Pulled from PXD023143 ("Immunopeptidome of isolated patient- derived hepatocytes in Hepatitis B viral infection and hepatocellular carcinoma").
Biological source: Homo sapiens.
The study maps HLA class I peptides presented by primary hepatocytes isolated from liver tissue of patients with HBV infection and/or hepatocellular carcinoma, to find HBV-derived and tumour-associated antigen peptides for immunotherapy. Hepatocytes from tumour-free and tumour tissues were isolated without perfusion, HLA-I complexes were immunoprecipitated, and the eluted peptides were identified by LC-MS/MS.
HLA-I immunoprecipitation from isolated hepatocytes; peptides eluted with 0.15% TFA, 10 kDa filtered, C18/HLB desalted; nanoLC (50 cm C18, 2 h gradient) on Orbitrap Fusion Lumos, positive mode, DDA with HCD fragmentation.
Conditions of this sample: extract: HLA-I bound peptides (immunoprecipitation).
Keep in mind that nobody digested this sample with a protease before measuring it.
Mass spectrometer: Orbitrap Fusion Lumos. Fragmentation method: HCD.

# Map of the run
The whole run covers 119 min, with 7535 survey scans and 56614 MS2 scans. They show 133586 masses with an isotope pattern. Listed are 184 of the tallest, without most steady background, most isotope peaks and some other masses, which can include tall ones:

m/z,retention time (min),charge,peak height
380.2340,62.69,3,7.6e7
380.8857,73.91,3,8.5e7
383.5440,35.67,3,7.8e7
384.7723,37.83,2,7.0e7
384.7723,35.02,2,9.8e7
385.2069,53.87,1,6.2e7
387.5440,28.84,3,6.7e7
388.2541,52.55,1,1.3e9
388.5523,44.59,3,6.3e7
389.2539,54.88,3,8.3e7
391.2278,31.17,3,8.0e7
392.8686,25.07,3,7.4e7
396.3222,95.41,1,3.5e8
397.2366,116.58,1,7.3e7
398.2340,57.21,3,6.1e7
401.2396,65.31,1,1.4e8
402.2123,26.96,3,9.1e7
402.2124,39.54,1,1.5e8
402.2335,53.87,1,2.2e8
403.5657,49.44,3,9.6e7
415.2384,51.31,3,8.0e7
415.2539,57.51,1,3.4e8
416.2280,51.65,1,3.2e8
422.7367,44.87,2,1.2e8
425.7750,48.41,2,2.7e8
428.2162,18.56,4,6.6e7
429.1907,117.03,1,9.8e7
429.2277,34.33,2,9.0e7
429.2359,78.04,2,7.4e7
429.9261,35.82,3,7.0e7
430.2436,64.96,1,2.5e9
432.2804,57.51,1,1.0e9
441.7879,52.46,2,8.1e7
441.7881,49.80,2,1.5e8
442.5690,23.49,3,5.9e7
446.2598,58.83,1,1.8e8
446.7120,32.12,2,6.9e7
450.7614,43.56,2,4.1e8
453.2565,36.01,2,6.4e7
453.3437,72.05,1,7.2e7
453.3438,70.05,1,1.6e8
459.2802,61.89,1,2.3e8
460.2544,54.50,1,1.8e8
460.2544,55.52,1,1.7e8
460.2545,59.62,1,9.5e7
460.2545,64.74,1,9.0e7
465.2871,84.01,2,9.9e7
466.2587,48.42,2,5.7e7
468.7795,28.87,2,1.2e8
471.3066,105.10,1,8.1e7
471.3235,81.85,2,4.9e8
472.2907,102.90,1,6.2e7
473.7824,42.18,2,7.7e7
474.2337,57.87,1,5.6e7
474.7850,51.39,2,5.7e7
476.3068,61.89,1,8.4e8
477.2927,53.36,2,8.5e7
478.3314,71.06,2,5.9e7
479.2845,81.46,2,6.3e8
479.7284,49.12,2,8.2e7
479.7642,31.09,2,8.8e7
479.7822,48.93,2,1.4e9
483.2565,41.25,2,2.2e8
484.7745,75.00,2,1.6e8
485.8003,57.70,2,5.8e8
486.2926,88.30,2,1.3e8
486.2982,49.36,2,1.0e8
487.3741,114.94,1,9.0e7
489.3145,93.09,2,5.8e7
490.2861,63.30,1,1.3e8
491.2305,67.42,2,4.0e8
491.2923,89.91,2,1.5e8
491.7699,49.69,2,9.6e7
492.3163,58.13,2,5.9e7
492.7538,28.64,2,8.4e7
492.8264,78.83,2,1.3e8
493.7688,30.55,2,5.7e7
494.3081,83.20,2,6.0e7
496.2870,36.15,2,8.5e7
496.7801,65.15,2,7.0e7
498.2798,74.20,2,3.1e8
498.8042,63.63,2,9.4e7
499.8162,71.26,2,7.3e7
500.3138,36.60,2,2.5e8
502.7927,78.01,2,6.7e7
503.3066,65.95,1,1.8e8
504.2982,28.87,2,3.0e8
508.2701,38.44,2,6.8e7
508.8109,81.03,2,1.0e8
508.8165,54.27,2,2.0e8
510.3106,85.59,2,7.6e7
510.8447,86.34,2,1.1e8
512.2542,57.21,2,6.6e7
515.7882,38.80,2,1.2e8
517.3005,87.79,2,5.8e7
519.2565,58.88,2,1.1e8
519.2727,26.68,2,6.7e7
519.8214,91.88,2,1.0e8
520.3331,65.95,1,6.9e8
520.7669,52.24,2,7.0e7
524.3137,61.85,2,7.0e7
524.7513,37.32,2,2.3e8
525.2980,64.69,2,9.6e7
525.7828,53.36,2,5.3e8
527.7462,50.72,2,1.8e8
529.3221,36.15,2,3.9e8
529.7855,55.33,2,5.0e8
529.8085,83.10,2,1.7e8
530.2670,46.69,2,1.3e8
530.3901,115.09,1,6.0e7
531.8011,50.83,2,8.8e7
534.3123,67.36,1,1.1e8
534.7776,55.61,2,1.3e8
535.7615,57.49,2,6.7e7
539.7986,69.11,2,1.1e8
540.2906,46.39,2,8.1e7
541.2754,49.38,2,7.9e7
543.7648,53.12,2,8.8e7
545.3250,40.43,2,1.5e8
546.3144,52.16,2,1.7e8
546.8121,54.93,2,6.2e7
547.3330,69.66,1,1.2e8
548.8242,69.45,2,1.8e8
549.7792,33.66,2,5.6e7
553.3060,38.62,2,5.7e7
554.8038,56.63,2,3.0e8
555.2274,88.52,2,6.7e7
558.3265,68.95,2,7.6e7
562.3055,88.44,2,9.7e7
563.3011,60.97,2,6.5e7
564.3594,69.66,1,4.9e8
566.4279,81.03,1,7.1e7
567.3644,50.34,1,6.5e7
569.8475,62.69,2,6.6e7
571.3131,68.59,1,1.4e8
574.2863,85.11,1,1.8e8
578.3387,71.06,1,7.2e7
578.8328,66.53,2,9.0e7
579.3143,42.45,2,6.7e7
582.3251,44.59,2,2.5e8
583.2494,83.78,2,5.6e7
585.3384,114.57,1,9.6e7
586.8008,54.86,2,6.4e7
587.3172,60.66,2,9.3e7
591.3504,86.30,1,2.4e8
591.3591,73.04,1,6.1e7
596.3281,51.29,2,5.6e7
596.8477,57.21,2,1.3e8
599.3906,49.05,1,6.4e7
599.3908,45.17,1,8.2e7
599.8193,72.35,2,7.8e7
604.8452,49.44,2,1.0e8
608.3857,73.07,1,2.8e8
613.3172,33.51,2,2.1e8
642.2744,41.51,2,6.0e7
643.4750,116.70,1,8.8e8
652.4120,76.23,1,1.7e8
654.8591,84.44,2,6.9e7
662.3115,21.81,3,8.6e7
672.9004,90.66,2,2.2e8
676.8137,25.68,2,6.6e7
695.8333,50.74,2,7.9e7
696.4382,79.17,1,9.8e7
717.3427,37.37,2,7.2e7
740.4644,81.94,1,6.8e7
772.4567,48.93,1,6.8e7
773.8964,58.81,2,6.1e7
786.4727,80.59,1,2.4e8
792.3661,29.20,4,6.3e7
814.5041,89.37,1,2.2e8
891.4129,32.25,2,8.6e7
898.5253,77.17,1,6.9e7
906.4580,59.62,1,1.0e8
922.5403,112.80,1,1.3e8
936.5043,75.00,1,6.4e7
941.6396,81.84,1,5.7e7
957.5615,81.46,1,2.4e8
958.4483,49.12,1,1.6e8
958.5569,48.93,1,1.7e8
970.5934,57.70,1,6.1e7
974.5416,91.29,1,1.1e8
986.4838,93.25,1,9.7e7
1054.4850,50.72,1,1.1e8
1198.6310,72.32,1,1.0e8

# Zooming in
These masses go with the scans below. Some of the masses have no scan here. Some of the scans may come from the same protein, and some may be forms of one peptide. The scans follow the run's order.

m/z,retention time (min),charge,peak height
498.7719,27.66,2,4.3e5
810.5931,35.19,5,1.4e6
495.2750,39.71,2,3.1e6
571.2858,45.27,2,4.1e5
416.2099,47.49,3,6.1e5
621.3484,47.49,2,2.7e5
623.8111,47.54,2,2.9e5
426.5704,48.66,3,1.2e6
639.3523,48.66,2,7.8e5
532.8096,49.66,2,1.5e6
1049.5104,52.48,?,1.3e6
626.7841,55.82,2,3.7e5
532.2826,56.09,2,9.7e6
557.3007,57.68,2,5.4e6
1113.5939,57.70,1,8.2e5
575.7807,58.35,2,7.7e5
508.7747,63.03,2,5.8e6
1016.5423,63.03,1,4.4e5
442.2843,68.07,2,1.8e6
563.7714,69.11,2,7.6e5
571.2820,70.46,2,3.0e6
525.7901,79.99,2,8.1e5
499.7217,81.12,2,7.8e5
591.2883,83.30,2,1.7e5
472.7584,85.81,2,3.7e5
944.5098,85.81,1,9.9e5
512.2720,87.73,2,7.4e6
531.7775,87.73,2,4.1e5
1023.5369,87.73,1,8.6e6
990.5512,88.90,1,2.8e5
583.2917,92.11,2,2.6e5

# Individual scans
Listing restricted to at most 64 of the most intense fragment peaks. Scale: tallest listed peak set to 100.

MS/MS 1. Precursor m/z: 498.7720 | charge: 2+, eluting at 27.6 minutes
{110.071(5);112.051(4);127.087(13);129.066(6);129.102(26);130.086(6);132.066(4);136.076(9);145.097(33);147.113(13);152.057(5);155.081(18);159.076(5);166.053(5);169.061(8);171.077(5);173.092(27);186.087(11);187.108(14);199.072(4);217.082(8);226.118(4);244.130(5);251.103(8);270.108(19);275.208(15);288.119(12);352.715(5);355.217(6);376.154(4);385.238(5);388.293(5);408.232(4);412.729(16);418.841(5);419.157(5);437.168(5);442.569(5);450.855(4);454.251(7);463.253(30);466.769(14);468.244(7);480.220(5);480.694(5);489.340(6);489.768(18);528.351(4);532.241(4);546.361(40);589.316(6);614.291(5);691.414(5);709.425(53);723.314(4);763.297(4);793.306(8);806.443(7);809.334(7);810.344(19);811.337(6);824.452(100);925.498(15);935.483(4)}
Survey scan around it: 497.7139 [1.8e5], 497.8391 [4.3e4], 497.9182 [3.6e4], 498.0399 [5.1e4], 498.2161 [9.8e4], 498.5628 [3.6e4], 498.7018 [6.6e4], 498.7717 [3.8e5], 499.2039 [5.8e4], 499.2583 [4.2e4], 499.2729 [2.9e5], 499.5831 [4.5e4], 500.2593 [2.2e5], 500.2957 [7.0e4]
Candidate: ATDYGTIKK
Posterior probability: 0.99
Ion assignments: y1 +K at 147.11, y2 +K at 275.21, y3 +I at 388.29, y4 +T at 489.34, y5 +G at 546.36, y6 +Y at 709.43, y6²⁺ at 355.22, y7 +D at 824.45, y7²⁺ at 412.73, y8 +T at 925.50, y8²⁺ at 463.25, b2 +AT at 173.09, b3 +D at 288.12, y1-H2O at 129.10, y1-NH3 at 130.09, y5-H2O at 528.35, y6-H2O at 691.41, y7-H2O at 806.44, y8-H2O²⁺ at 454.25, b2-H2O at 155.08, b3-H2O at 270.11, a2 at 145.10, precursor-H2O²⁺ at 489.77, internal GT at 159.08, internal TD-H2O at 199.07, internal TD at 217.08, internal TDYG at 437.17, Imm-Y at 136.08

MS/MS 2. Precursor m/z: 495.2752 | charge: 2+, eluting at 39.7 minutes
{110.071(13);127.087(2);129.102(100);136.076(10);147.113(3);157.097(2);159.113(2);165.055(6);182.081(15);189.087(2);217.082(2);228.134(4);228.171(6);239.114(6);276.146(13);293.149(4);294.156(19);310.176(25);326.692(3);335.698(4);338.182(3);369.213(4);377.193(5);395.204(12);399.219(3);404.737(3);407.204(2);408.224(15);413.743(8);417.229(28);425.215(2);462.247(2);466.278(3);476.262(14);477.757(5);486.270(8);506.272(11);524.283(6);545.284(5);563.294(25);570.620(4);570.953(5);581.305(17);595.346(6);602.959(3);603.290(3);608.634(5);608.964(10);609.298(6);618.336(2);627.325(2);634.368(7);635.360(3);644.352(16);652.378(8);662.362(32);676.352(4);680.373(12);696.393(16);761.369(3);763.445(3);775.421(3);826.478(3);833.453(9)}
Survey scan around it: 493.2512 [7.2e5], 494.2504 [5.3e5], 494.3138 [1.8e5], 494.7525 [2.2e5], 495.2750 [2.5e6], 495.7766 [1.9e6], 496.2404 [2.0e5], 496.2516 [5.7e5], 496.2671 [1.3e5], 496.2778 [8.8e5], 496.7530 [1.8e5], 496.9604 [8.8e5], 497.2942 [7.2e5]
Candidate: GVHTVSVKY
Posterior probability: 0.99
Ion assignments: y1 +Y at 182.08, y2 +K at 310.18, y5 +VSV at 595.35, y6 +T at 696.39, y7 +H at 833.45, y7²⁺ at 417.23, b2 +GV at 157.10, b3 +H at 294.16, b4 +T at 395.20, b6 +VS at 581.31, b7 +V at 680.37, b8²⁺ +K at 404.74, y2-NH3 at 293.15, y7-H2O²⁺ at 408.22, b3-H2O at 276.15, b4-H2O at 377.19, b5-H2O at 476.26, b6-H2O at 563.29, b7-H2O at 662.36, a2 at 129.10, a7 at 652.38, precursor-H2O²⁺ at 486.27, internal VK at 228.17, internal HT at 239.11, internal VHT at 338.18, internal HTVS at 425.22, Imm-H at 110.07, Imm-Y at 136.08

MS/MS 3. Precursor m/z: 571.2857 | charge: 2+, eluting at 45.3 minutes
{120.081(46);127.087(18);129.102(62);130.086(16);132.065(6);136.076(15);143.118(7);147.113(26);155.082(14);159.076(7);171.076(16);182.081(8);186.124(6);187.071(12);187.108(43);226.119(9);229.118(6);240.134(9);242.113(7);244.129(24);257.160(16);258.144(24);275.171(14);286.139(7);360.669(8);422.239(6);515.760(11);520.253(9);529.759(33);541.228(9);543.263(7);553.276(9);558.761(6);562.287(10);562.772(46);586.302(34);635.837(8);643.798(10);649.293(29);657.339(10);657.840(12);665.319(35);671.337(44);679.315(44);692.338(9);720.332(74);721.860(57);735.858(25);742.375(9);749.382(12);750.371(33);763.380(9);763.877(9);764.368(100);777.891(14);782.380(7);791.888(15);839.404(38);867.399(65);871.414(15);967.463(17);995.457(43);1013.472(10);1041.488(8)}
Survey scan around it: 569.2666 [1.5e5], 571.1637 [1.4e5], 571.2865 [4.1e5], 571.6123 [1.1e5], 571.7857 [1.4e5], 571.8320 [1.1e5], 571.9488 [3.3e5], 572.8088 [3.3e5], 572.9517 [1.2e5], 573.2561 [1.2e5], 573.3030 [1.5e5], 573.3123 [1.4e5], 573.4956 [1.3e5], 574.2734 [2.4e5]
Candidate: RSFEEAFQK
Posterior probability: 0.99
Ion assignments: y1 +K at 147.11, y2 +Q at 275.17, y3 +F at 422.24, b4 at 520.25, b5 +E at 649.29, b6 +A at 720.33, b6²⁺ at 360.67, b7 +F at 867.40, b8 +Q at 995.46, y1-H2O at 129.10, y1-NH3 at 130.09, y2-H2O at 257.16, y2-NH3 at 258.14, a6 at 692.34, a7 at 839.40, a8 at 967.46, precursor-NH3²⁺ at 562.77, Imm-F at 120.08

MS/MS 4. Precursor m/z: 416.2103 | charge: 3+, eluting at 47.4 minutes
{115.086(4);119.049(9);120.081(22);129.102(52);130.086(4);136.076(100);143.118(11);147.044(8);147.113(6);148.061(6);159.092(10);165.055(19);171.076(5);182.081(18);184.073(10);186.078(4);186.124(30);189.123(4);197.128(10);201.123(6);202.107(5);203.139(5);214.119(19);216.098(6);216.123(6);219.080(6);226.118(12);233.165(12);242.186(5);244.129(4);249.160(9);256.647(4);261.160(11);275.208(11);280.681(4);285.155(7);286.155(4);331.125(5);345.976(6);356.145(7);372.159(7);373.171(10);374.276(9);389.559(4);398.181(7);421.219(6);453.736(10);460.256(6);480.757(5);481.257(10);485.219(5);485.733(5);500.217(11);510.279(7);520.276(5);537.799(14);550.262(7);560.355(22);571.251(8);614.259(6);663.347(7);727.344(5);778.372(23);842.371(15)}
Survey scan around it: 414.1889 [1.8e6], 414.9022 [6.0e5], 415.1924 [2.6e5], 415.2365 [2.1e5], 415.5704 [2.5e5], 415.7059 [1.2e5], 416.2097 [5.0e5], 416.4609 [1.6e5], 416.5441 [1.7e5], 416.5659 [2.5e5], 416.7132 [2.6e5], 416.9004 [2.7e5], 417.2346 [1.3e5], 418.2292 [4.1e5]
Candidate: YLKDIERM[+15.9949]Y
Posterior probability: 0.99
Ion assignments: y1 +Y at 182.08, y3 +RM[+15.9949] at 485.22, y4 +E at 614.26, y5 +I at 727.34, y6 +D at 842.37, y7²⁺ +K at 485.73, b4 at 520.28, y3-CH4SO at 421.22, y4-CH4SO at 550.26, y5-CH4SO at 663.35, y6-CH4SO at 778.37, y7-CH4SO²⁺ at 453.74, a2 at 249.16, Imm-Y at 136.08

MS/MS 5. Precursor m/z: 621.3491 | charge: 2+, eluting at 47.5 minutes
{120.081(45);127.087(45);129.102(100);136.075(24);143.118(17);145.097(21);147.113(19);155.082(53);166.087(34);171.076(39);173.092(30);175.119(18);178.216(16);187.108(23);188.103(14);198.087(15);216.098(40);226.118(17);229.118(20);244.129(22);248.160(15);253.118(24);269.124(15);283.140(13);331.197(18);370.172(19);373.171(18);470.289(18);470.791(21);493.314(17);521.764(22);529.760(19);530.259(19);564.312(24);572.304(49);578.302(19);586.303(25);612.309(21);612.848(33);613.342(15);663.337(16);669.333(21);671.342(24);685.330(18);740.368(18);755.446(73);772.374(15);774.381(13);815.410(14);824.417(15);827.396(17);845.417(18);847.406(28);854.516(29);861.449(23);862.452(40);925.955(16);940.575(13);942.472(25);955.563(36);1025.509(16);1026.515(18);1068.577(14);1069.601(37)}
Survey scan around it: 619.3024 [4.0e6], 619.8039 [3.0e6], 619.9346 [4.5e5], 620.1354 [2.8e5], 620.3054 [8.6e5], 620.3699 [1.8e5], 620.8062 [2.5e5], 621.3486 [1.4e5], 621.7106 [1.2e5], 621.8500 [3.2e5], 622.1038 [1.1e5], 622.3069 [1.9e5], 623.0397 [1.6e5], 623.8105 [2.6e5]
Candidate: ATNTVYVFAKK
Posterior probability: 0.99
Ion assignments: y1 +K at 147.11, y4 +FAK at 493.31, y6 +YV at 755.45, y7 +V at 854.52, y8 +T at 955.56, y9 +N at 1069.60, b2 +AT at 173.09, y1-H2O at 129.10, b2-H2O at 155.08, b3-H2O at 269.12, b4-H2O at 370.17, a2 at 145.10, Imm-F at 120.08, Imm-Y at 136.08

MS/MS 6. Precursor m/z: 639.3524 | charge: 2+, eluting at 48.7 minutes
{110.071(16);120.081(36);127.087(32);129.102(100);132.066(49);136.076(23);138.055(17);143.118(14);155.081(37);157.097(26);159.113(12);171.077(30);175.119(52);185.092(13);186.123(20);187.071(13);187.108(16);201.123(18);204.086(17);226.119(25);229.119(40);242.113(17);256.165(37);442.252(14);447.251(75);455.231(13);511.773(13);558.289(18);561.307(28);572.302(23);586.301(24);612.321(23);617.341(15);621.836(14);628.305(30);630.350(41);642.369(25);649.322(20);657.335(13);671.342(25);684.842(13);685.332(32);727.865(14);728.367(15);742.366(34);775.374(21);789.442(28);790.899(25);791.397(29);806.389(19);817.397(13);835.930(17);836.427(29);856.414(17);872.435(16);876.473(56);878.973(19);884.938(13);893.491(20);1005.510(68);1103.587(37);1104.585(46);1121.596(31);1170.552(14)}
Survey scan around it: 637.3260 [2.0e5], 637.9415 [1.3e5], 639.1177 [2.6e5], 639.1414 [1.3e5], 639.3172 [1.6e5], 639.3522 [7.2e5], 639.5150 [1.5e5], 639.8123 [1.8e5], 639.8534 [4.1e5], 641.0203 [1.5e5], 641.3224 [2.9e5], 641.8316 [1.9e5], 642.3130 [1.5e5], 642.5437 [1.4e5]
Candidate: GVVESFTVQRR
Posterior probability: 0.90
Ion assignments: y1 +R at 175.12, y7 at 893.49, y7²⁺ at 447.25, y8²⁺ +E at 511.77, y9²⁺ +V at 561.31, b2 +GV at 157.10, b3 +V at 256.17, b10 at 1103.59, y3-NH3 at 442.25, y5-NH3 at 642.37, y6-NH3 at 789.44, y7-NH3 at 876.47, y8-NH3 at 1005.51, y9-NH3 at 1104.59, a2 at 129.10, precursor-H2O²⁺ at 630.35, internal TV at 201.12, internal VE at 229.12, Imm-F at 120.08

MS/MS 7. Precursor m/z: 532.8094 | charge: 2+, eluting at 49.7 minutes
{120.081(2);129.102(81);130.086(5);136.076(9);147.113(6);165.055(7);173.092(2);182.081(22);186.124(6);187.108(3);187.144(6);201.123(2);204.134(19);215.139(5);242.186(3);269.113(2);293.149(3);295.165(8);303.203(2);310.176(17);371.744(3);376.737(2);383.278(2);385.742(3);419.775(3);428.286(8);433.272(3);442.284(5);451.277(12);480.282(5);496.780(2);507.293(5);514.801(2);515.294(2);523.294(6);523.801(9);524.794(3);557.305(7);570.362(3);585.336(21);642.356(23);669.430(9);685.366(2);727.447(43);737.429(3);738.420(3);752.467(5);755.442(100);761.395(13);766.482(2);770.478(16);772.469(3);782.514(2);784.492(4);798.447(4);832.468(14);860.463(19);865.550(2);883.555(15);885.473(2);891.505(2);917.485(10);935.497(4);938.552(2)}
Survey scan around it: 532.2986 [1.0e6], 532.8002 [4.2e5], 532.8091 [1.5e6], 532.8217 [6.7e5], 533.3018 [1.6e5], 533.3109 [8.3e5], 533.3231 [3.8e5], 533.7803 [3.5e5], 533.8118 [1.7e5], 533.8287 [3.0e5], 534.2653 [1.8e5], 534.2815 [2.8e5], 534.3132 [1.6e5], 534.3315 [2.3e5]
Candidate: RIISDGLKY
Posterior probability: 0.98
Ion assignments: y1 +Y at 182.08, y2 +K at 310.18, y4 +GL at 480.28, b3 +RII at 383.28, b5 +SD at 585.34, b6 +G at 642.36, b7 +L at 755.44, y2-NH3 at 293.15, b7-H2O at 737.43, b7-NH3 at 738.42, a7 at 727.45, precursor-H2O²⁺ at 523.80, Imm-Y at 136.08
Likely co-fragmented peptide: KLKEAVTLY, 2+, precursor 532.82. Ions: b2 at 242.19, y2 at 295.17, b5 at 570.36, b6 at 669.43, b7 at 770.48, b8 at 883.56

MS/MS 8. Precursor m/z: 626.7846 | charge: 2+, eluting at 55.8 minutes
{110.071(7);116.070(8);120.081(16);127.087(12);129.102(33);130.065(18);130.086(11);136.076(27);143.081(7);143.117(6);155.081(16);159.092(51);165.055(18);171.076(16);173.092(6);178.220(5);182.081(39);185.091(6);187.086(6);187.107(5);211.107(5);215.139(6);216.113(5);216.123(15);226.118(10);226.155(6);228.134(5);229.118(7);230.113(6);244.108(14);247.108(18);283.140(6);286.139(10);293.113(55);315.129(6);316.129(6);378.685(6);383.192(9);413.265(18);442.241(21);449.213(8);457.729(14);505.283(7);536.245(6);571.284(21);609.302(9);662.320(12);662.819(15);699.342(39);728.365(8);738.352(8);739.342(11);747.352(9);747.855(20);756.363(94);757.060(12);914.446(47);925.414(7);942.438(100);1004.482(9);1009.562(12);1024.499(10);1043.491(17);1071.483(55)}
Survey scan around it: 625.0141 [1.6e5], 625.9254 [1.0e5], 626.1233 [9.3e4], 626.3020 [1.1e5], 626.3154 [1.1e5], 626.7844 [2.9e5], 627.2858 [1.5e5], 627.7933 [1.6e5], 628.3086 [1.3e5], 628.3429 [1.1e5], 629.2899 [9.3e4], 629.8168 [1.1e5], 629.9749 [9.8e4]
Candidate: RAVDEQGWEY
Posterior probability: 0.99
Ion assignments: y1 +Y at 182.08, b4 at 442.24, b5 +E at 571.28, b6 +Q at 699.34, b7 +G at 756.36, b7²⁺ at 378.69, b8 +W at 942.44, b9 +E at 1071.48, b9²⁺ at 536.25, y2-H2O at 293.11, b7-H2O at 738.35, b7-NH3 at 739.34, b8-NH3 at 925.41, a7 at 728.37, a8 at 914.45, a9 at 1043.49, internal GW-CO at 216.11, internal GW at 244.11, internal AVD at 286.14, internal EQG at 315.13, internal WE at 316.13, Imm-Y at 136.08, Imm-W at 159.09

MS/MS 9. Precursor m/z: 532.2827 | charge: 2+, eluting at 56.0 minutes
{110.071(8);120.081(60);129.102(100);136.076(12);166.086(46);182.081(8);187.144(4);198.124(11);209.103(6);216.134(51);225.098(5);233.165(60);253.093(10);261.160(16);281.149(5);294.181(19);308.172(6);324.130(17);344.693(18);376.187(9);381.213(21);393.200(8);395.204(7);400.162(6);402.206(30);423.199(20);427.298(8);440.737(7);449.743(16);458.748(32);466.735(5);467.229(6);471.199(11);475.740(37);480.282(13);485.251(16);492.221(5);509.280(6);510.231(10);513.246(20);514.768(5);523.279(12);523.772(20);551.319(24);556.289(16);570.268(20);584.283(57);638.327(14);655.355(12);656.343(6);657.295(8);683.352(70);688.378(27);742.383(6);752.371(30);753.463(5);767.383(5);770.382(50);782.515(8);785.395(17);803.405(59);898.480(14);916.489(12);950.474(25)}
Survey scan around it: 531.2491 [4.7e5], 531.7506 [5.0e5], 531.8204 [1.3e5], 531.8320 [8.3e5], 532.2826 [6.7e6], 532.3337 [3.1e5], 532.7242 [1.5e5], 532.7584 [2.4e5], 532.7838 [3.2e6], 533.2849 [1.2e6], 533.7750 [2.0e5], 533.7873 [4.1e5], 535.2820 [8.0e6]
Candidate: LFDHAVSKF
Posterior probability: 0.99
Ion assignments: y1 +F at 166.09, y2 +K at 294.18, y3 +S at 381.21, y4 +V at 480.28, y5 +A at 551.32, y6 +H at 688.38, y6²⁺ at 344.69, y7 +D at 803.41, y7²⁺ at 402.21, y8 +F at 950.47, y8²⁺ at 475.74, b2 +LF at 261.16, b3 +D at 376.19, b4 +H at 513.25, b5 +A at 584.28, b6 +V at 683.35, b7 +S at 770.38, b8 +K at 898.48, b8²⁺ at 449.74, y7-H2O at 785.40, y7-H2O²⁺ at 393.20, y8-H2O²⁺ at 466.74, y8-NH3²⁺ at 467.23, b7-H2O at 752.37, b8-H2O²⁺ at 440.74, a2 at 233.17, a4 at 485.25, a5 at 556.29, a6 at 655.36, precursor-H2O²⁺ at 523.28, precursor-NH3²⁺ at 523.77, internal SK-H2O at 198.12, internal HA at 209.10, internal SK at 216.13, internal DH-CO at 225.10, internal DH at 253.09, internal HAV at 308.17, internal DHA at 324.13, internal HAVS at 395.20, internal FDH at 400.16, internal DHAV at 423.20, internal FDHA at 471.20, Imm-H at 110.07, Imm-F at 120.08

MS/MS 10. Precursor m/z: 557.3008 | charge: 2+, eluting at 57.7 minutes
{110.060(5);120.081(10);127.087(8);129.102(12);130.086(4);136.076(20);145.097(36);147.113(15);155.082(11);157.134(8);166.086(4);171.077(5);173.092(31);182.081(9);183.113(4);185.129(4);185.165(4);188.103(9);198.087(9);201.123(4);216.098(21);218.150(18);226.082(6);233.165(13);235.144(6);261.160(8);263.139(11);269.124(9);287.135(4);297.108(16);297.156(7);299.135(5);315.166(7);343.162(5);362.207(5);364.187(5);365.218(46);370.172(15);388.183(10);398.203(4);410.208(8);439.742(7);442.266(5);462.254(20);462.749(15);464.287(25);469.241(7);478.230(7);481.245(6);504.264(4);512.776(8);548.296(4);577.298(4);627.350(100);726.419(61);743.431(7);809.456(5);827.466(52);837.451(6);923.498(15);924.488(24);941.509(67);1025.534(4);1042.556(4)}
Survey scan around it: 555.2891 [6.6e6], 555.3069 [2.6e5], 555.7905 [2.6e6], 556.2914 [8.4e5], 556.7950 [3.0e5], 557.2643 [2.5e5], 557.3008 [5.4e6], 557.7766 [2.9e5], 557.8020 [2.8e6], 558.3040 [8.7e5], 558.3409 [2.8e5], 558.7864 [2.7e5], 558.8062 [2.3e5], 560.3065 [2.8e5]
Against scan 5, this peptide measures about 128.10 Da lighter. Recurring here: that scan's b2 and y1. Shifted by that mass: that scan's y4 to 365.22 (y3 here), y6 to 627.35 (y5 here), y7 to 726.42 (y6 here), y8 to 827.47 (y7 here), y9 to 941.51 (y8 here).
Candidate: ATNTVYVFAK
Posterior probability: 0.99
Ion assignments: y1 +K at 147.11, y2 +A at 218.15, y3 +F at 365.22, y4 +V at 464.29, y5 +Y at 627.35, y6 +V at 726.42, y7 +T at 827.47, y8 +N at 941.51, y9 +T at 1042.56, b2 +AT at 173.09, b3 +N at 287.14, b4 +T at 388.18, y1-H2O at 129.10, y1-NH3 at 130.09, y2-NH3 at 201.12, y7-H2O at 809.46, y8-H2O at 923.50, y8-NH3 at 924.49, y8-H2O²⁺ at 462.25, y8-NH3²⁺ at 462.75, y9-NH3 at 1025.53, y9-H2O²⁺ at 512.78, b2-H2O at 155.08, b3-H2O at 269.12, b4-H2O at 370.17, b5-H2O at 469.24, a2 at 145.10, precursor-H2O²⁺ at 548.30, internal TN-CO at 188.10, internal TN-H2O at 198.09, internal TN at 216.10, internal VY-CO at 235.14, internal VY at 263.14, internal NTV-H2O at 297.16, internal NTV at 315.17, internal VYV at 362.21, internal TVY at 364.19, internal YVF at 410.21, internal NTVY at 478.23, internal YVFA at 481.25, Imm-F at 120.08, Imm-Y at 136.08

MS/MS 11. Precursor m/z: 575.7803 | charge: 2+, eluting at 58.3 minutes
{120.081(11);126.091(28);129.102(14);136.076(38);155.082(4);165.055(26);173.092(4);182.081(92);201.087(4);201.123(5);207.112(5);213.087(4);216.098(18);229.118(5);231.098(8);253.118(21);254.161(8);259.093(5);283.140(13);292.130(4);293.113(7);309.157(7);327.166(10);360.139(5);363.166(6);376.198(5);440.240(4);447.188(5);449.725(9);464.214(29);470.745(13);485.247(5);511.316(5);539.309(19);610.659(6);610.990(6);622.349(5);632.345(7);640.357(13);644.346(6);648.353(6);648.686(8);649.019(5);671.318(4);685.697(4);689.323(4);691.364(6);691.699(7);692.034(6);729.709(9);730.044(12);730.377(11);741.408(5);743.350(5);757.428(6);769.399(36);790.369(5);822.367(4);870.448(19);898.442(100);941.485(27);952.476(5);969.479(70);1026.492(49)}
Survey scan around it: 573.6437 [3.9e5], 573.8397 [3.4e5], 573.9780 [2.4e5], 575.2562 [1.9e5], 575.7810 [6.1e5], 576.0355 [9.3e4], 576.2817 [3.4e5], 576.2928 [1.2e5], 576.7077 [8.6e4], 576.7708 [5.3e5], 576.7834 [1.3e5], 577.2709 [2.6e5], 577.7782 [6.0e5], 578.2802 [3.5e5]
Candidate: RPWVTEEAY
Posterior probability: 0.99
Ion assignments: y1 +Y at 182.08, y2 +A at 253.12, b2 +RP at 254.16, b3 +W at 440.24, b4 +V at 539.31, b5 +T at 640.36, b6 +E at 769.40, b7 +E at 898.44, b7²⁺ at 449.73, b8 +A at 969.48, b8²⁺ at 485.25, b5-H2O at 622.35, b6-H2O²⁺ at 376.20, a4 at 511.32, a6 at 741.41, a7 at 870.45, a8 at 941.49, internal EA-CO at 173.09, internal EA at 201.09, internal VT at 201.12, internal TE-H2O at 213.09, internal TE at 231.10, internal EE at 259.09, internal TEE at 360.14, Imm-Y at 136.08

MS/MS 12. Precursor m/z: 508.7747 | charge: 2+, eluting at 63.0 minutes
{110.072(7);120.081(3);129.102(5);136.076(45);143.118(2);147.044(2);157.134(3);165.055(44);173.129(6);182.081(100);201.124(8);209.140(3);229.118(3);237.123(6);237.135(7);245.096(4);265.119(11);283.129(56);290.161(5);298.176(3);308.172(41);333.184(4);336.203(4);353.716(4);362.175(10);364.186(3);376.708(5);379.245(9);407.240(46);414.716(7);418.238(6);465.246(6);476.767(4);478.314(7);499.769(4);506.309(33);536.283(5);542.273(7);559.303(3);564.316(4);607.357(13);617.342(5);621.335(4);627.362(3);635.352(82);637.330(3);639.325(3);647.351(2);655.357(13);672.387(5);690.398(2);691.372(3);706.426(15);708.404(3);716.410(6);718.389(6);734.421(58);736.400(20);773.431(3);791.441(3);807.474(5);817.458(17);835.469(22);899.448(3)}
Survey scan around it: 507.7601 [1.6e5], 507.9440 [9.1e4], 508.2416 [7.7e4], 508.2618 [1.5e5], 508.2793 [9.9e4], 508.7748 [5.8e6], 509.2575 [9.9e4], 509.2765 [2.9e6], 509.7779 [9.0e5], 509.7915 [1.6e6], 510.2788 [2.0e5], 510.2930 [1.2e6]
Candidate: GLHVVEVTY
Posterior probability: 0.99
Ion assignments: y1 +Y at 182.08, y2 +T at 283.13, b3 +GLH at 308.17, b4 +V at 407.24, b5 +V at 506.31, b6 +E at 635.35, b7 +V at 734.42, b8 +T at 835.47, b8²⁺ at 418.24, y2-H2O at 265.12, y3-H2O at 364.19, y6-H2O at 691.37, y7-H2O²⁺ at 414.72, b3-H2O at 290.16, b6-H2O at 617.34, b7-H2O at 716.41, b8-H2O at 817.46, a2 at 143.12, a4 at 379.25, a5 at 478.31, a6 at 607.36, a7 at 706.43, a8 at 807.47, precursor-H2O²⁺ at 499.77, internal VT-CO at 173.13, internal VT at 201.12, internal HV-CO at 209.14, internal VE at 229.12, internal HV at 237.14, internal HVV at 336.20, internal HVVE at 465.25, Imm-H at 110.07, Imm-Y at 136.08

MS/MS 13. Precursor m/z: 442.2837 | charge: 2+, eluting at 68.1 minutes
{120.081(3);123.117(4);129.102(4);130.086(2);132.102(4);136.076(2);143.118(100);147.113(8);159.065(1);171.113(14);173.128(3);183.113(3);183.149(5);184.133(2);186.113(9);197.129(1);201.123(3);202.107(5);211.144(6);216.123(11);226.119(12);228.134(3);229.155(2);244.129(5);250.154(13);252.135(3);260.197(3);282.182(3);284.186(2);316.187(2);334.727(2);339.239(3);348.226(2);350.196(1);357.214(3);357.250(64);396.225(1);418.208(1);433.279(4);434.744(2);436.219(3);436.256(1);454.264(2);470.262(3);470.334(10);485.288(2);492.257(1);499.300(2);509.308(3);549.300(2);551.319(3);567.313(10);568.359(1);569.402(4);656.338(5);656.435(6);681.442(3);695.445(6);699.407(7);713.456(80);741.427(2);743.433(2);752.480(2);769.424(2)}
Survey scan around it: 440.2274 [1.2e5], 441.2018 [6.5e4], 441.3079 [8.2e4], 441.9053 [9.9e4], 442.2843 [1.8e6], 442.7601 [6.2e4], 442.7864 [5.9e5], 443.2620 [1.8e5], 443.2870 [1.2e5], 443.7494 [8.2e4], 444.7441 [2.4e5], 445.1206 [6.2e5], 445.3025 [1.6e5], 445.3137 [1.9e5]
Candidate: GIGSVLPLK
Posterior probability: 0.99
Ion assignments: y1 +K at 147.11, y2 +L at 260.20, y3 +P at 357.25, y4 +L at 470.33, y5 +V at 569.40, y6 +S at 656.44, y7 +G at 713.46, b2 +GI at 171.11, b3 +G at 228.13, y1-H2O at 129.10, y1-NH3 at 130.09, y3-H2O at 339.24, y7-H2O at 695.45, y7-H2O²⁺ at 348.23, b5-H2O at 396.23, b6-H2O at 509.31, a2 at 143.12, precursor-H2O²⁺ at 433.28, internal LP-CO at 183.15, internal LP at 211.14, internal GSV-H2O at 226.12, internal GSV at 244.13, internal IGSV at 357.21

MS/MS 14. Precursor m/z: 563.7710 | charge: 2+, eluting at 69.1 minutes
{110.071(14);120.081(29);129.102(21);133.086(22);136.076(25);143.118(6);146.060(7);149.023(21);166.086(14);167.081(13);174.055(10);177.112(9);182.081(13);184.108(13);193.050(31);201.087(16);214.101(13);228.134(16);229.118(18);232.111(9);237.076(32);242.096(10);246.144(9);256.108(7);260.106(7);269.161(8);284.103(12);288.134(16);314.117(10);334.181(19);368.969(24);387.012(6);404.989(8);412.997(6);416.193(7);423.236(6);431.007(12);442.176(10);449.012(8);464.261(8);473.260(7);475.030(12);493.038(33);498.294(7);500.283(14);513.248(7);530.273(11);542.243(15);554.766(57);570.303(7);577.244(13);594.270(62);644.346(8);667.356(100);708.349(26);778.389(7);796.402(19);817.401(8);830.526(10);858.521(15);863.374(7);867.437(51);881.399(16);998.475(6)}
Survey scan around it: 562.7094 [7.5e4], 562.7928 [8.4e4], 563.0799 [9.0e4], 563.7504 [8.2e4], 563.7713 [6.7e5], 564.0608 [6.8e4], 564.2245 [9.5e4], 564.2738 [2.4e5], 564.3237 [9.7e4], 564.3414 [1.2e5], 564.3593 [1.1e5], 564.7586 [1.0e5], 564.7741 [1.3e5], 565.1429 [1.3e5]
Candidate: QMAEPFRTF
Posterior probability: 0.99
Ion assignments: y1 +F at 166.09, y3 +RT at 423.24, y4 +F at 570.30, y5 +P at 667.36, y5²⁺ at 334.18, y6 +E at 796.40, y7 +A at 867.44, y8 +M at 998.48, b2 +QM at 260.11, y6-H2O at 778.39, b2-H2O at 242.10, b3-NH3 at 314.12, b4-H2O at 442.18, a2 at 232.11, precursor-H2O²⁺ at 554.77, internal EPFR at 530.27, Imm-F at 120.08

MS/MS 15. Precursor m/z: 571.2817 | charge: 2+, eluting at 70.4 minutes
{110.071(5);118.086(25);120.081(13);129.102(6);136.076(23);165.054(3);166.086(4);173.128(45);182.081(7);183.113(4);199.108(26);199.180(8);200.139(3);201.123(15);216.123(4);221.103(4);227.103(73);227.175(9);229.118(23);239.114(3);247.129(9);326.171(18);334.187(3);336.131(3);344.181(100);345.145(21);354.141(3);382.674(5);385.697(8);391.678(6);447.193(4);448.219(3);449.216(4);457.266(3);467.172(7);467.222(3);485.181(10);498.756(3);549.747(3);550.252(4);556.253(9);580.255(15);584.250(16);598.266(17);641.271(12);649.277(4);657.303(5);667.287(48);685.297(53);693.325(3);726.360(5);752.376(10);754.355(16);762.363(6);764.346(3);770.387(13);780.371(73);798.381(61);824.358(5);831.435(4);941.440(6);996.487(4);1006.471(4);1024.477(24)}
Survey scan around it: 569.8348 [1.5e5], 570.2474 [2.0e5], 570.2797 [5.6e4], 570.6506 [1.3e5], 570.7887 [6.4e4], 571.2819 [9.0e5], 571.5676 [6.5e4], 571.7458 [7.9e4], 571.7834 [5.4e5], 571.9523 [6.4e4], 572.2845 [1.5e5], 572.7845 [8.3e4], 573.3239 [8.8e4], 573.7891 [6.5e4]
Candidate: SLMDHTIPEV
Posterior probability: 0.99
Ion assignments: y1 +V at 118.09, y2 +E at 247.13, y3 +P at 344.18, y4 +I at 457.27, y8 at 941.44, b2 +SL at 201.12, b4 +MD at 447.19, b5 +H at 584.25, b6 +T at 685.30, b7 +I at 798.38, b8²⁺ +P at 448.22, b9 +E at 1024.48, y2-H2O at 229.12, y3-H2O at 326.17, b2-H2O at 183.11, b6-H2O at 667.29, b7-H2O at 780.37, b9-H2O at 1006.47, a2 at 173.13, a5 at 556.25, a6 at 657.30, a7 at 770.39, a9 at 996.49, internal PE-CO at 199.11, internal HT-H2O at 221.10, internal PE at 227.10, internal HT at 239.11, internal DHT-H2O at 336.13, internal DHT at 354.14, internal DHTI at 467.22, internal MDHT at 485.18, Imm-H at 110.07

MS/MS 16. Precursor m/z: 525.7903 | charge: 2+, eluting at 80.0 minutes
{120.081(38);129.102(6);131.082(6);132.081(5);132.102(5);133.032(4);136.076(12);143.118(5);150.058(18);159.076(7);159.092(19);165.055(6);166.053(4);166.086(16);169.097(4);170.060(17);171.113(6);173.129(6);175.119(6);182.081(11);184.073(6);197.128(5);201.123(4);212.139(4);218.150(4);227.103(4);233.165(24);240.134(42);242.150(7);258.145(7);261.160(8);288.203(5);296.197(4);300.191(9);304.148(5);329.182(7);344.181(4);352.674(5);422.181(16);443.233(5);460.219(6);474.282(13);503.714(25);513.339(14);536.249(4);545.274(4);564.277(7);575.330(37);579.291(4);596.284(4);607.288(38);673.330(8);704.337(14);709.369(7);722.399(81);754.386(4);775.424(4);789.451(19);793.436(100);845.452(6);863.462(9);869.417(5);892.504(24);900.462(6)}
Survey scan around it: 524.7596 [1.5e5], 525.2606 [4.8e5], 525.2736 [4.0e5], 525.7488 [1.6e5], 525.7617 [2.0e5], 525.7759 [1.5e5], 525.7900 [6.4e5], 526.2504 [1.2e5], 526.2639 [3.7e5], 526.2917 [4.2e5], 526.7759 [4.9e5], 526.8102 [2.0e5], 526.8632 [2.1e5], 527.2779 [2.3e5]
Candidate: GTVAFTWLR
Posterior probability: 0.99
Ion assignments: y1 +R at 175.12, y2 +L at 288.20, y3 +W at 474.28, y4 +T at 575.33, y5 +F at 722.40, y6 +A at 793.44, y7 +V at 892.50, b2 +GT at 159.08, b3 +V at 258.15, b4 +A at 329.18, y6-H2O at 775.42, b3-H2O at 240.13, a2 at 131.08, internal VA-CO at 143.12, internal VA at 171.11, internal TV-CO at 173.13, internal TV at 201.12, Imm-F at 120.08, Imm-W at 159.09

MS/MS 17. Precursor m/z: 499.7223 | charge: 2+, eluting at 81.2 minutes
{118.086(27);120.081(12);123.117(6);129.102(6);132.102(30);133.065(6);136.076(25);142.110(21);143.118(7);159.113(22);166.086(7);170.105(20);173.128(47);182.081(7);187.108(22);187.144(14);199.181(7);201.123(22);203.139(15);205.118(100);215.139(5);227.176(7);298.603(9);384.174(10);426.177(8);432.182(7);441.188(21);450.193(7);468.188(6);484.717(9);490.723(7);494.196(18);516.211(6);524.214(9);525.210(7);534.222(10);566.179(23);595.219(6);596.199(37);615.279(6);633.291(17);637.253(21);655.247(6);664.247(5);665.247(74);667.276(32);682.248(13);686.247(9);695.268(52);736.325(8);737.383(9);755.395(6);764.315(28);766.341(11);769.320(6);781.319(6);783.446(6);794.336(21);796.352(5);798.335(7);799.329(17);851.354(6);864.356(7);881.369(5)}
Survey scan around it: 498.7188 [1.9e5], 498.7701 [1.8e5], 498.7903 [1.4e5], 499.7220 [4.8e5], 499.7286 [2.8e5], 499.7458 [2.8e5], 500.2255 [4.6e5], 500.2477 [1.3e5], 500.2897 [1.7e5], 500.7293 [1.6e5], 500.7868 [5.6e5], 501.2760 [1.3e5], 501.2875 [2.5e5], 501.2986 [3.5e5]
Candidate: VTMETAMCL
Posterior probability: 0.65
Ion assignments: y1 +L at 132.10, y6 at 667.28, b2 +VT at 201.12, b6 at 633.29, b6-H2O at 615.28, a2 at 173.13

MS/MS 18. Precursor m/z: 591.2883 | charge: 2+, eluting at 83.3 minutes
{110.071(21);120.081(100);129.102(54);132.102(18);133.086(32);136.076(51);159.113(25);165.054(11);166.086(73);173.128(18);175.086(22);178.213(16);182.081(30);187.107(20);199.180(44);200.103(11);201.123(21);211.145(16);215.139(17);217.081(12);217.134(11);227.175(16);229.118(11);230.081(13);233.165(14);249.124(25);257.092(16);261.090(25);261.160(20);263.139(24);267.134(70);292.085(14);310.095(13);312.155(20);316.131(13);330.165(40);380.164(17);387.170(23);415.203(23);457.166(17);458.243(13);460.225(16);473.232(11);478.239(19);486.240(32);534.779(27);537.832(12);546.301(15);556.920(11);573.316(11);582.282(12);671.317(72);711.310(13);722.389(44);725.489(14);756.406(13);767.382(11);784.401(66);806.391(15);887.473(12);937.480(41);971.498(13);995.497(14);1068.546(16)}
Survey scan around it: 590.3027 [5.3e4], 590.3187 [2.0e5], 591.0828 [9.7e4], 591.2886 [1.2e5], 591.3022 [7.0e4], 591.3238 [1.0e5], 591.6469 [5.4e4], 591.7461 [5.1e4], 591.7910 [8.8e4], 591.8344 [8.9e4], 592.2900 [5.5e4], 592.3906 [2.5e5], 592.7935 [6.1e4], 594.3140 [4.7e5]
Candidate: APM[+15.9949]AVGQIMTF
Posterior probability: 0.99
Ion assignments: y1 +F at 166.09, y2 +T at 267.13, b3 +APM[+15.9949] at 316.13, b4 +A at 387.17, b5 +V at 486.24, b7 +GQ at 671.32, b8 +I at 784.40, y2-H2O at 249.12, y3-H2O at 380.16, b8-NH3 at 767.38, a5 at 458.24, a8 at 756.41, precursor-H2O²⁺ at 582.28, internal PM[+15.9949]AV at 415.20, Imm-F at 120.08

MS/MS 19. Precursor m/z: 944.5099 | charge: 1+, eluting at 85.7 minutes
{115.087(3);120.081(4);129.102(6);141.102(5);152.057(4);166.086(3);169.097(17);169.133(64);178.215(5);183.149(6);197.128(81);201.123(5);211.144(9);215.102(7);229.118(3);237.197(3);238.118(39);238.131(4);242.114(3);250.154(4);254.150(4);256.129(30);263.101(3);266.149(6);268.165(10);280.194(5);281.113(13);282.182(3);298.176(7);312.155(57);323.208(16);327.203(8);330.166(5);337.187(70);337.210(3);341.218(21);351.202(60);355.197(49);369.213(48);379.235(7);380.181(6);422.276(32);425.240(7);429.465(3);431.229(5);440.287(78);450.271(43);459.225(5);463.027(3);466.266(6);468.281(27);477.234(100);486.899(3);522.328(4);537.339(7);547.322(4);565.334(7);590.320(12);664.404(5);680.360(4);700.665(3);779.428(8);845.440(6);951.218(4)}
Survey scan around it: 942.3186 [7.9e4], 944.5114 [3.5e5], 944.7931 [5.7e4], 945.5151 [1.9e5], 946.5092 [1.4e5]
Candidate: VPASLPVDF
Posterior probability: 0.99
Ion assignments: y1 +F at 166.09, y2 +D at 281.11, y3 +V at 380.18, y4 +P at 477.23, y5 +L at 590.32, y8 +PAS at 845.44, b2 +VP at 197.13, b3 +A at 268.17, b4 +S at 355.20, b5 +L at 468.28, b6 +P at 565.33, b7 +V at 664.40, b8 +D at 779.43, y2-H2O at 263.10, y4-H2O at 459.23, b4-H2O at 337.19, b5-H2O at 450.27, b6-H2O at 547.32, a2 at 169.13, a4 at 327.20, a5 at 440.29, a6 at 537.34, internal PA-CO at 141.10, internal PA at 169.10, internal LP-CO at 183.15, internal SL at 201.12, internal LP at 211.14, internal VD at 215.10, internal PAS-H2O at 238.12, internal PAS at 256.13, internal SLP at 298.18, internal PVD at 312.16, internal PASL at 369.21, internal LPVD at 425.24, internal PASLP at 466.27, Imm-F at 120.08

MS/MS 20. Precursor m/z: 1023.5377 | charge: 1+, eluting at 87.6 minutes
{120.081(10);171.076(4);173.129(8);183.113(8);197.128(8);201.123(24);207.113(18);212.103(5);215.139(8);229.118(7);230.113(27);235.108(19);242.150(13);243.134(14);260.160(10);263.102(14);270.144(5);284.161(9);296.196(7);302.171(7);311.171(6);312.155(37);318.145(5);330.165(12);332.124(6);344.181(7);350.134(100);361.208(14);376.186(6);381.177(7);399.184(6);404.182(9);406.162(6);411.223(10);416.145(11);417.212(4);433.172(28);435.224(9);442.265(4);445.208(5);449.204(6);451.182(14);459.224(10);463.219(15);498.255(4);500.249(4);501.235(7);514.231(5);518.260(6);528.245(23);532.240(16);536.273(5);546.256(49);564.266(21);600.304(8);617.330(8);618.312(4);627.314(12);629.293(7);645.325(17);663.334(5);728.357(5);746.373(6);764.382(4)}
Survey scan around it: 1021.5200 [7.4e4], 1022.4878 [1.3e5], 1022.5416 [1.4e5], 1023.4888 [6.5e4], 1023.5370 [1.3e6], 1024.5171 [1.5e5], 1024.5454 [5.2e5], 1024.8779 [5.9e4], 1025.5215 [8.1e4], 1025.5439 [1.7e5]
Candidate: SFDLTVTQL
Posterior probability: 0.99
Ion assignments: y2 +QL at 260.16, y3 +T at 361.21, b2 +SF at 235.11, b3 +D at 350.13, b4 +L at 463.22, b5 +T at 564.27, b6 +V at 663.33, b7 +T at 764.38, y2-H2O at 242.15, y4-H2O at 442.27, b4-H2O at 445.21, b5-H2O at 546.26, b6-H2O at 645.33, b7-H2O at 746.37, a2 at 207.11, a4 at 435.22, a5 at 536.27, internal TVT-H2O at 284.16, internal TVT at 302.17, internal DLT-H2O at 312.16, internal DLT at 330.17, internal FDL at 376.19, Imm-F at 120.08

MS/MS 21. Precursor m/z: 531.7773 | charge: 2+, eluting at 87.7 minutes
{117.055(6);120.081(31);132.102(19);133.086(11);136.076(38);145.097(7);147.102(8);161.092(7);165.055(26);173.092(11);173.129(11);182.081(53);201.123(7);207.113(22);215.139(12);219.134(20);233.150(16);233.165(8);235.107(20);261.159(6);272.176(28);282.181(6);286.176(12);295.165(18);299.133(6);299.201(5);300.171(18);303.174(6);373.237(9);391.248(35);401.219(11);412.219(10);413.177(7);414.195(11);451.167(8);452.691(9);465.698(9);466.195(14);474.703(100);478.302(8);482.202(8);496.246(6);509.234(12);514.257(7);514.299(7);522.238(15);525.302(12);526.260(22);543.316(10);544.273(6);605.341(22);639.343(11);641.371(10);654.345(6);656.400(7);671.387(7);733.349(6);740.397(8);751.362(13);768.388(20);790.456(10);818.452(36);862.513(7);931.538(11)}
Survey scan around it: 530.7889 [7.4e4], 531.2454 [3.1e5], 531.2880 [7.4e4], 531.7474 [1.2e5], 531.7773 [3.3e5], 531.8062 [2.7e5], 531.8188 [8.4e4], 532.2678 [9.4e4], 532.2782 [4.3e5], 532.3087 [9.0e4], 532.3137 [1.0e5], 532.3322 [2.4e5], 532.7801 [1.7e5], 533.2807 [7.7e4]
Candidate: NPSNLLELY
Posterior probability: 0.99
Ion assignments: y1 +Y at 182.08, y2 +L at 295.17, b3 +NPS at 299.13, b4 +N at 413.18, b5 +L at 526.26, b6 +L at 639.34, b7 +E at 768.39, b5-NH3 at 509.23, b7-NH3 at 751.36, a7 at 740.40, internal PSNL at 412.22, internal PSNLL at 525.30, internal PSNLLE at 654.35, Imm-Y at 136.08

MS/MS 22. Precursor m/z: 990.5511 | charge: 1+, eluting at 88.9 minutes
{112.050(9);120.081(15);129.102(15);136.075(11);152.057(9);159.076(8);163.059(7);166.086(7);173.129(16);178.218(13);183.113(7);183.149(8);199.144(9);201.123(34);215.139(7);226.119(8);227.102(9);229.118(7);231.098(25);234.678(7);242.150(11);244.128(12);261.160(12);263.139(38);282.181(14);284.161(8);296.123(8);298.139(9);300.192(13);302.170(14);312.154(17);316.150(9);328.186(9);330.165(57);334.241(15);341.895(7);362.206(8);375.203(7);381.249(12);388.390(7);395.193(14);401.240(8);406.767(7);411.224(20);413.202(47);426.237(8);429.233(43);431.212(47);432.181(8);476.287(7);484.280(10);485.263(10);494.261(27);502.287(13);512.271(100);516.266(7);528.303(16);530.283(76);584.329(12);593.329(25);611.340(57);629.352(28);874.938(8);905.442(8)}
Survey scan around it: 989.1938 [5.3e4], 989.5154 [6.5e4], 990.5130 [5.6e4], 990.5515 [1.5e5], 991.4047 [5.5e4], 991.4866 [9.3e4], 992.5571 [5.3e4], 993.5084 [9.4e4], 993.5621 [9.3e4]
Candidate: TVTEVVVPF
Posterior probability: 0.99
Ion assignments: y1 +F at 166.09, y2 +P at 263.14, y3 +V at 362.21, b2 +TV at 201.12, b3 +T at 302.17, b4 +E at 431.21, b5 +V at 530.28, b6 +V at 629.35, b4-H2O at 413.20, b5-H2O at 512.27, b6-H2O at 611.34, a2 at 173.13, a5 at 502.29, internal VV at 199.14, internal EV at 229.12, internal TE at 231.10, internal VTE-H2O at 312.15, internal EVV at 328.19, internal VTE at 330.17, internal VTEV at 429.23, Imm-F at 120.08

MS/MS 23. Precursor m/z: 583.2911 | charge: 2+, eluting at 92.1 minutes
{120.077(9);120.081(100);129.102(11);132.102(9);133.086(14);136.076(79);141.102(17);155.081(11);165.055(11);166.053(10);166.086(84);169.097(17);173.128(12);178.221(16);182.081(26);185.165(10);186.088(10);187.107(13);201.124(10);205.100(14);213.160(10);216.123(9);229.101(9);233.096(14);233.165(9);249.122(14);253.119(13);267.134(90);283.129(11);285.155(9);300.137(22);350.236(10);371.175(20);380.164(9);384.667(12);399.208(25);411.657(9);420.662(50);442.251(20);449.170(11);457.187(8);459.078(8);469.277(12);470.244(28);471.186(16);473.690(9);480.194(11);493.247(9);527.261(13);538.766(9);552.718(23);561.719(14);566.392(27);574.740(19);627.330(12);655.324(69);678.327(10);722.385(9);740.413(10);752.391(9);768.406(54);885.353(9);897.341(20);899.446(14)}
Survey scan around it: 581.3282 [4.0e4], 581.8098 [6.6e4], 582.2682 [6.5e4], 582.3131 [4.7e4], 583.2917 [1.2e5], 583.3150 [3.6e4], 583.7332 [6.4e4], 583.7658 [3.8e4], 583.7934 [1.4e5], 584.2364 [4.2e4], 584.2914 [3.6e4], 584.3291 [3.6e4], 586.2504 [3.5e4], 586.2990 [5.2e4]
Compared with scan 18, the neutral mass is about 15.99 Da lighter. The peaks in common include that scan's y1 and y2. Moved by the same mass: that scan's b3 to 300.14, b4 to 371.18, b5 to 470.24, b7 to 655.32, b8 to 768.41.
Candidate: APMAVGQIMTF
Posterior probability: 0.99
Ion assignments: y1 +F at 166.09, y2 +T at 267.13, b2 +AP at 169.10, b3 +M at 300.14, b4 +A at 371.18, b5 +V at 470.24, b6 +G at 527.26, b7 +Q at 655.32, b8 +I at 768.41, b9 +M at 899.45, y2-H2O at 249.12, y3-H2O at 380.16, y4-H2O at 493.25, y6-H2O at 678.33, a2 at 141.10, a5 at 442.25, a7 at 627.33, a8 at 740.41, internal GQ at 186.09, internal MT-CO at 205.10, internal PM at 229.10, internal MT at 233.10, internal VGQ at 285.16, internal PMAV at 399.21, Imm-F at 120.08

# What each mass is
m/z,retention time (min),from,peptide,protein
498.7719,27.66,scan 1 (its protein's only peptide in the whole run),ATDYGTIKK,SEMA5A (rests on one peptide)
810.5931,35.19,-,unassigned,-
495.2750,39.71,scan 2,GVHTVSVKY,FLNB
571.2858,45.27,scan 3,RSFEEAFQK,CAD
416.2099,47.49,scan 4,YLKDIERM[+15.9949]Y,ACSL4
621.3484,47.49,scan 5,ATNTVYVFAKK,POLR2B
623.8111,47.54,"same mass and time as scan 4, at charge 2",YLKDIERM[+15.9949]Y,ACSL4
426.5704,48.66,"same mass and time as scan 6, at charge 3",GVVESFTVQRR,HLA-DRB4 (or a close relative)
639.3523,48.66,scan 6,GVVESFTVQRR,HLA-DRB4 (or a close relative)
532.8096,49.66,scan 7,RIISDGLKY,POLR2B
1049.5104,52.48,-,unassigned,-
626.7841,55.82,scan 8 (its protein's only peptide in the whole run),RAVDEQGWEY,DYSF (rests on one peptide)
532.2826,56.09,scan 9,LFDHAVSKF,ACSL4
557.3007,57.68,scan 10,ATNTVYVFAK,POLR2B
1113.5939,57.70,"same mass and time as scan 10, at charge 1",ATNTVYVFAK,POLR2B
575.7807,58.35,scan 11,RPWVTEEAY,FLNB
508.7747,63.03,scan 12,GLHVVEVTY,FLNB
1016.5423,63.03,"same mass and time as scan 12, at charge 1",GLHVVEVTY,FLNB
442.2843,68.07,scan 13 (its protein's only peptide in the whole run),GIGSVLPLK,RAVER2 (rests on one peptide)
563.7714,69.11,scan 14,QMAEPFRTF,SLC40A1
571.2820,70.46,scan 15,SLMDHTIPEV,SDCBP
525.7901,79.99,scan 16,GTVAFTWLR,SLC40A1
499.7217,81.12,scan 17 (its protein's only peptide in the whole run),VTMETAMCL (uncertain),"PTPN3, if the peptide is right (rests on one peptide)"
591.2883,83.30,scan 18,APM[+15.9949]AVGQIMTF,SLC40A1
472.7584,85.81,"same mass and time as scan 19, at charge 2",VPASLPVDF,FLNB
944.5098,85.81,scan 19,VPASLPVDF,FLNB
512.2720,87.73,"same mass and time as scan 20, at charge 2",SFDLTVTQL,SLC40A1
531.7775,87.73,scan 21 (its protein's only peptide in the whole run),NPSNLLELY,RIMOC1 (rests on one peptide)
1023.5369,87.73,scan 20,SFDLTVTQL,SLC40A1
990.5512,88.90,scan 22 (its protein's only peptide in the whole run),TVTEVVVPF,PTAFR (rests on one peptide)
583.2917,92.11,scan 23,APMAVGQIMTF,SLC40A1

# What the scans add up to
- Scans 2, 11, 12 and 19: 4 peptides of Filamin-B (FLNB, O75369). These scans cover residues 1300-1308, 1532-1540, 1725-1733 and 2163-2171 of its 2602 residues.
- Scans 4 and 9: 2 peptides of Long-chain-fatty-acid--CoA ligase 4 (ACSL4, O60488). These scans cover residues 82-90 and 700-708 of its 711 residues.
- Scans 5, 7 and 10: 3 peptides of DNA-directed RNA polymerase II subunit RPB2 (POLR2B, P30876). These scans cover residues 201-211 and 438-446 of its 1174 residues.
- Scans 14, 16, 18, 20 and 23: 4 peptides of Ferroportin (SLC40A1, Q9NP59). These scans cover residues 188-198, 287-295, 356-364 and 471-479 of its 571 residues.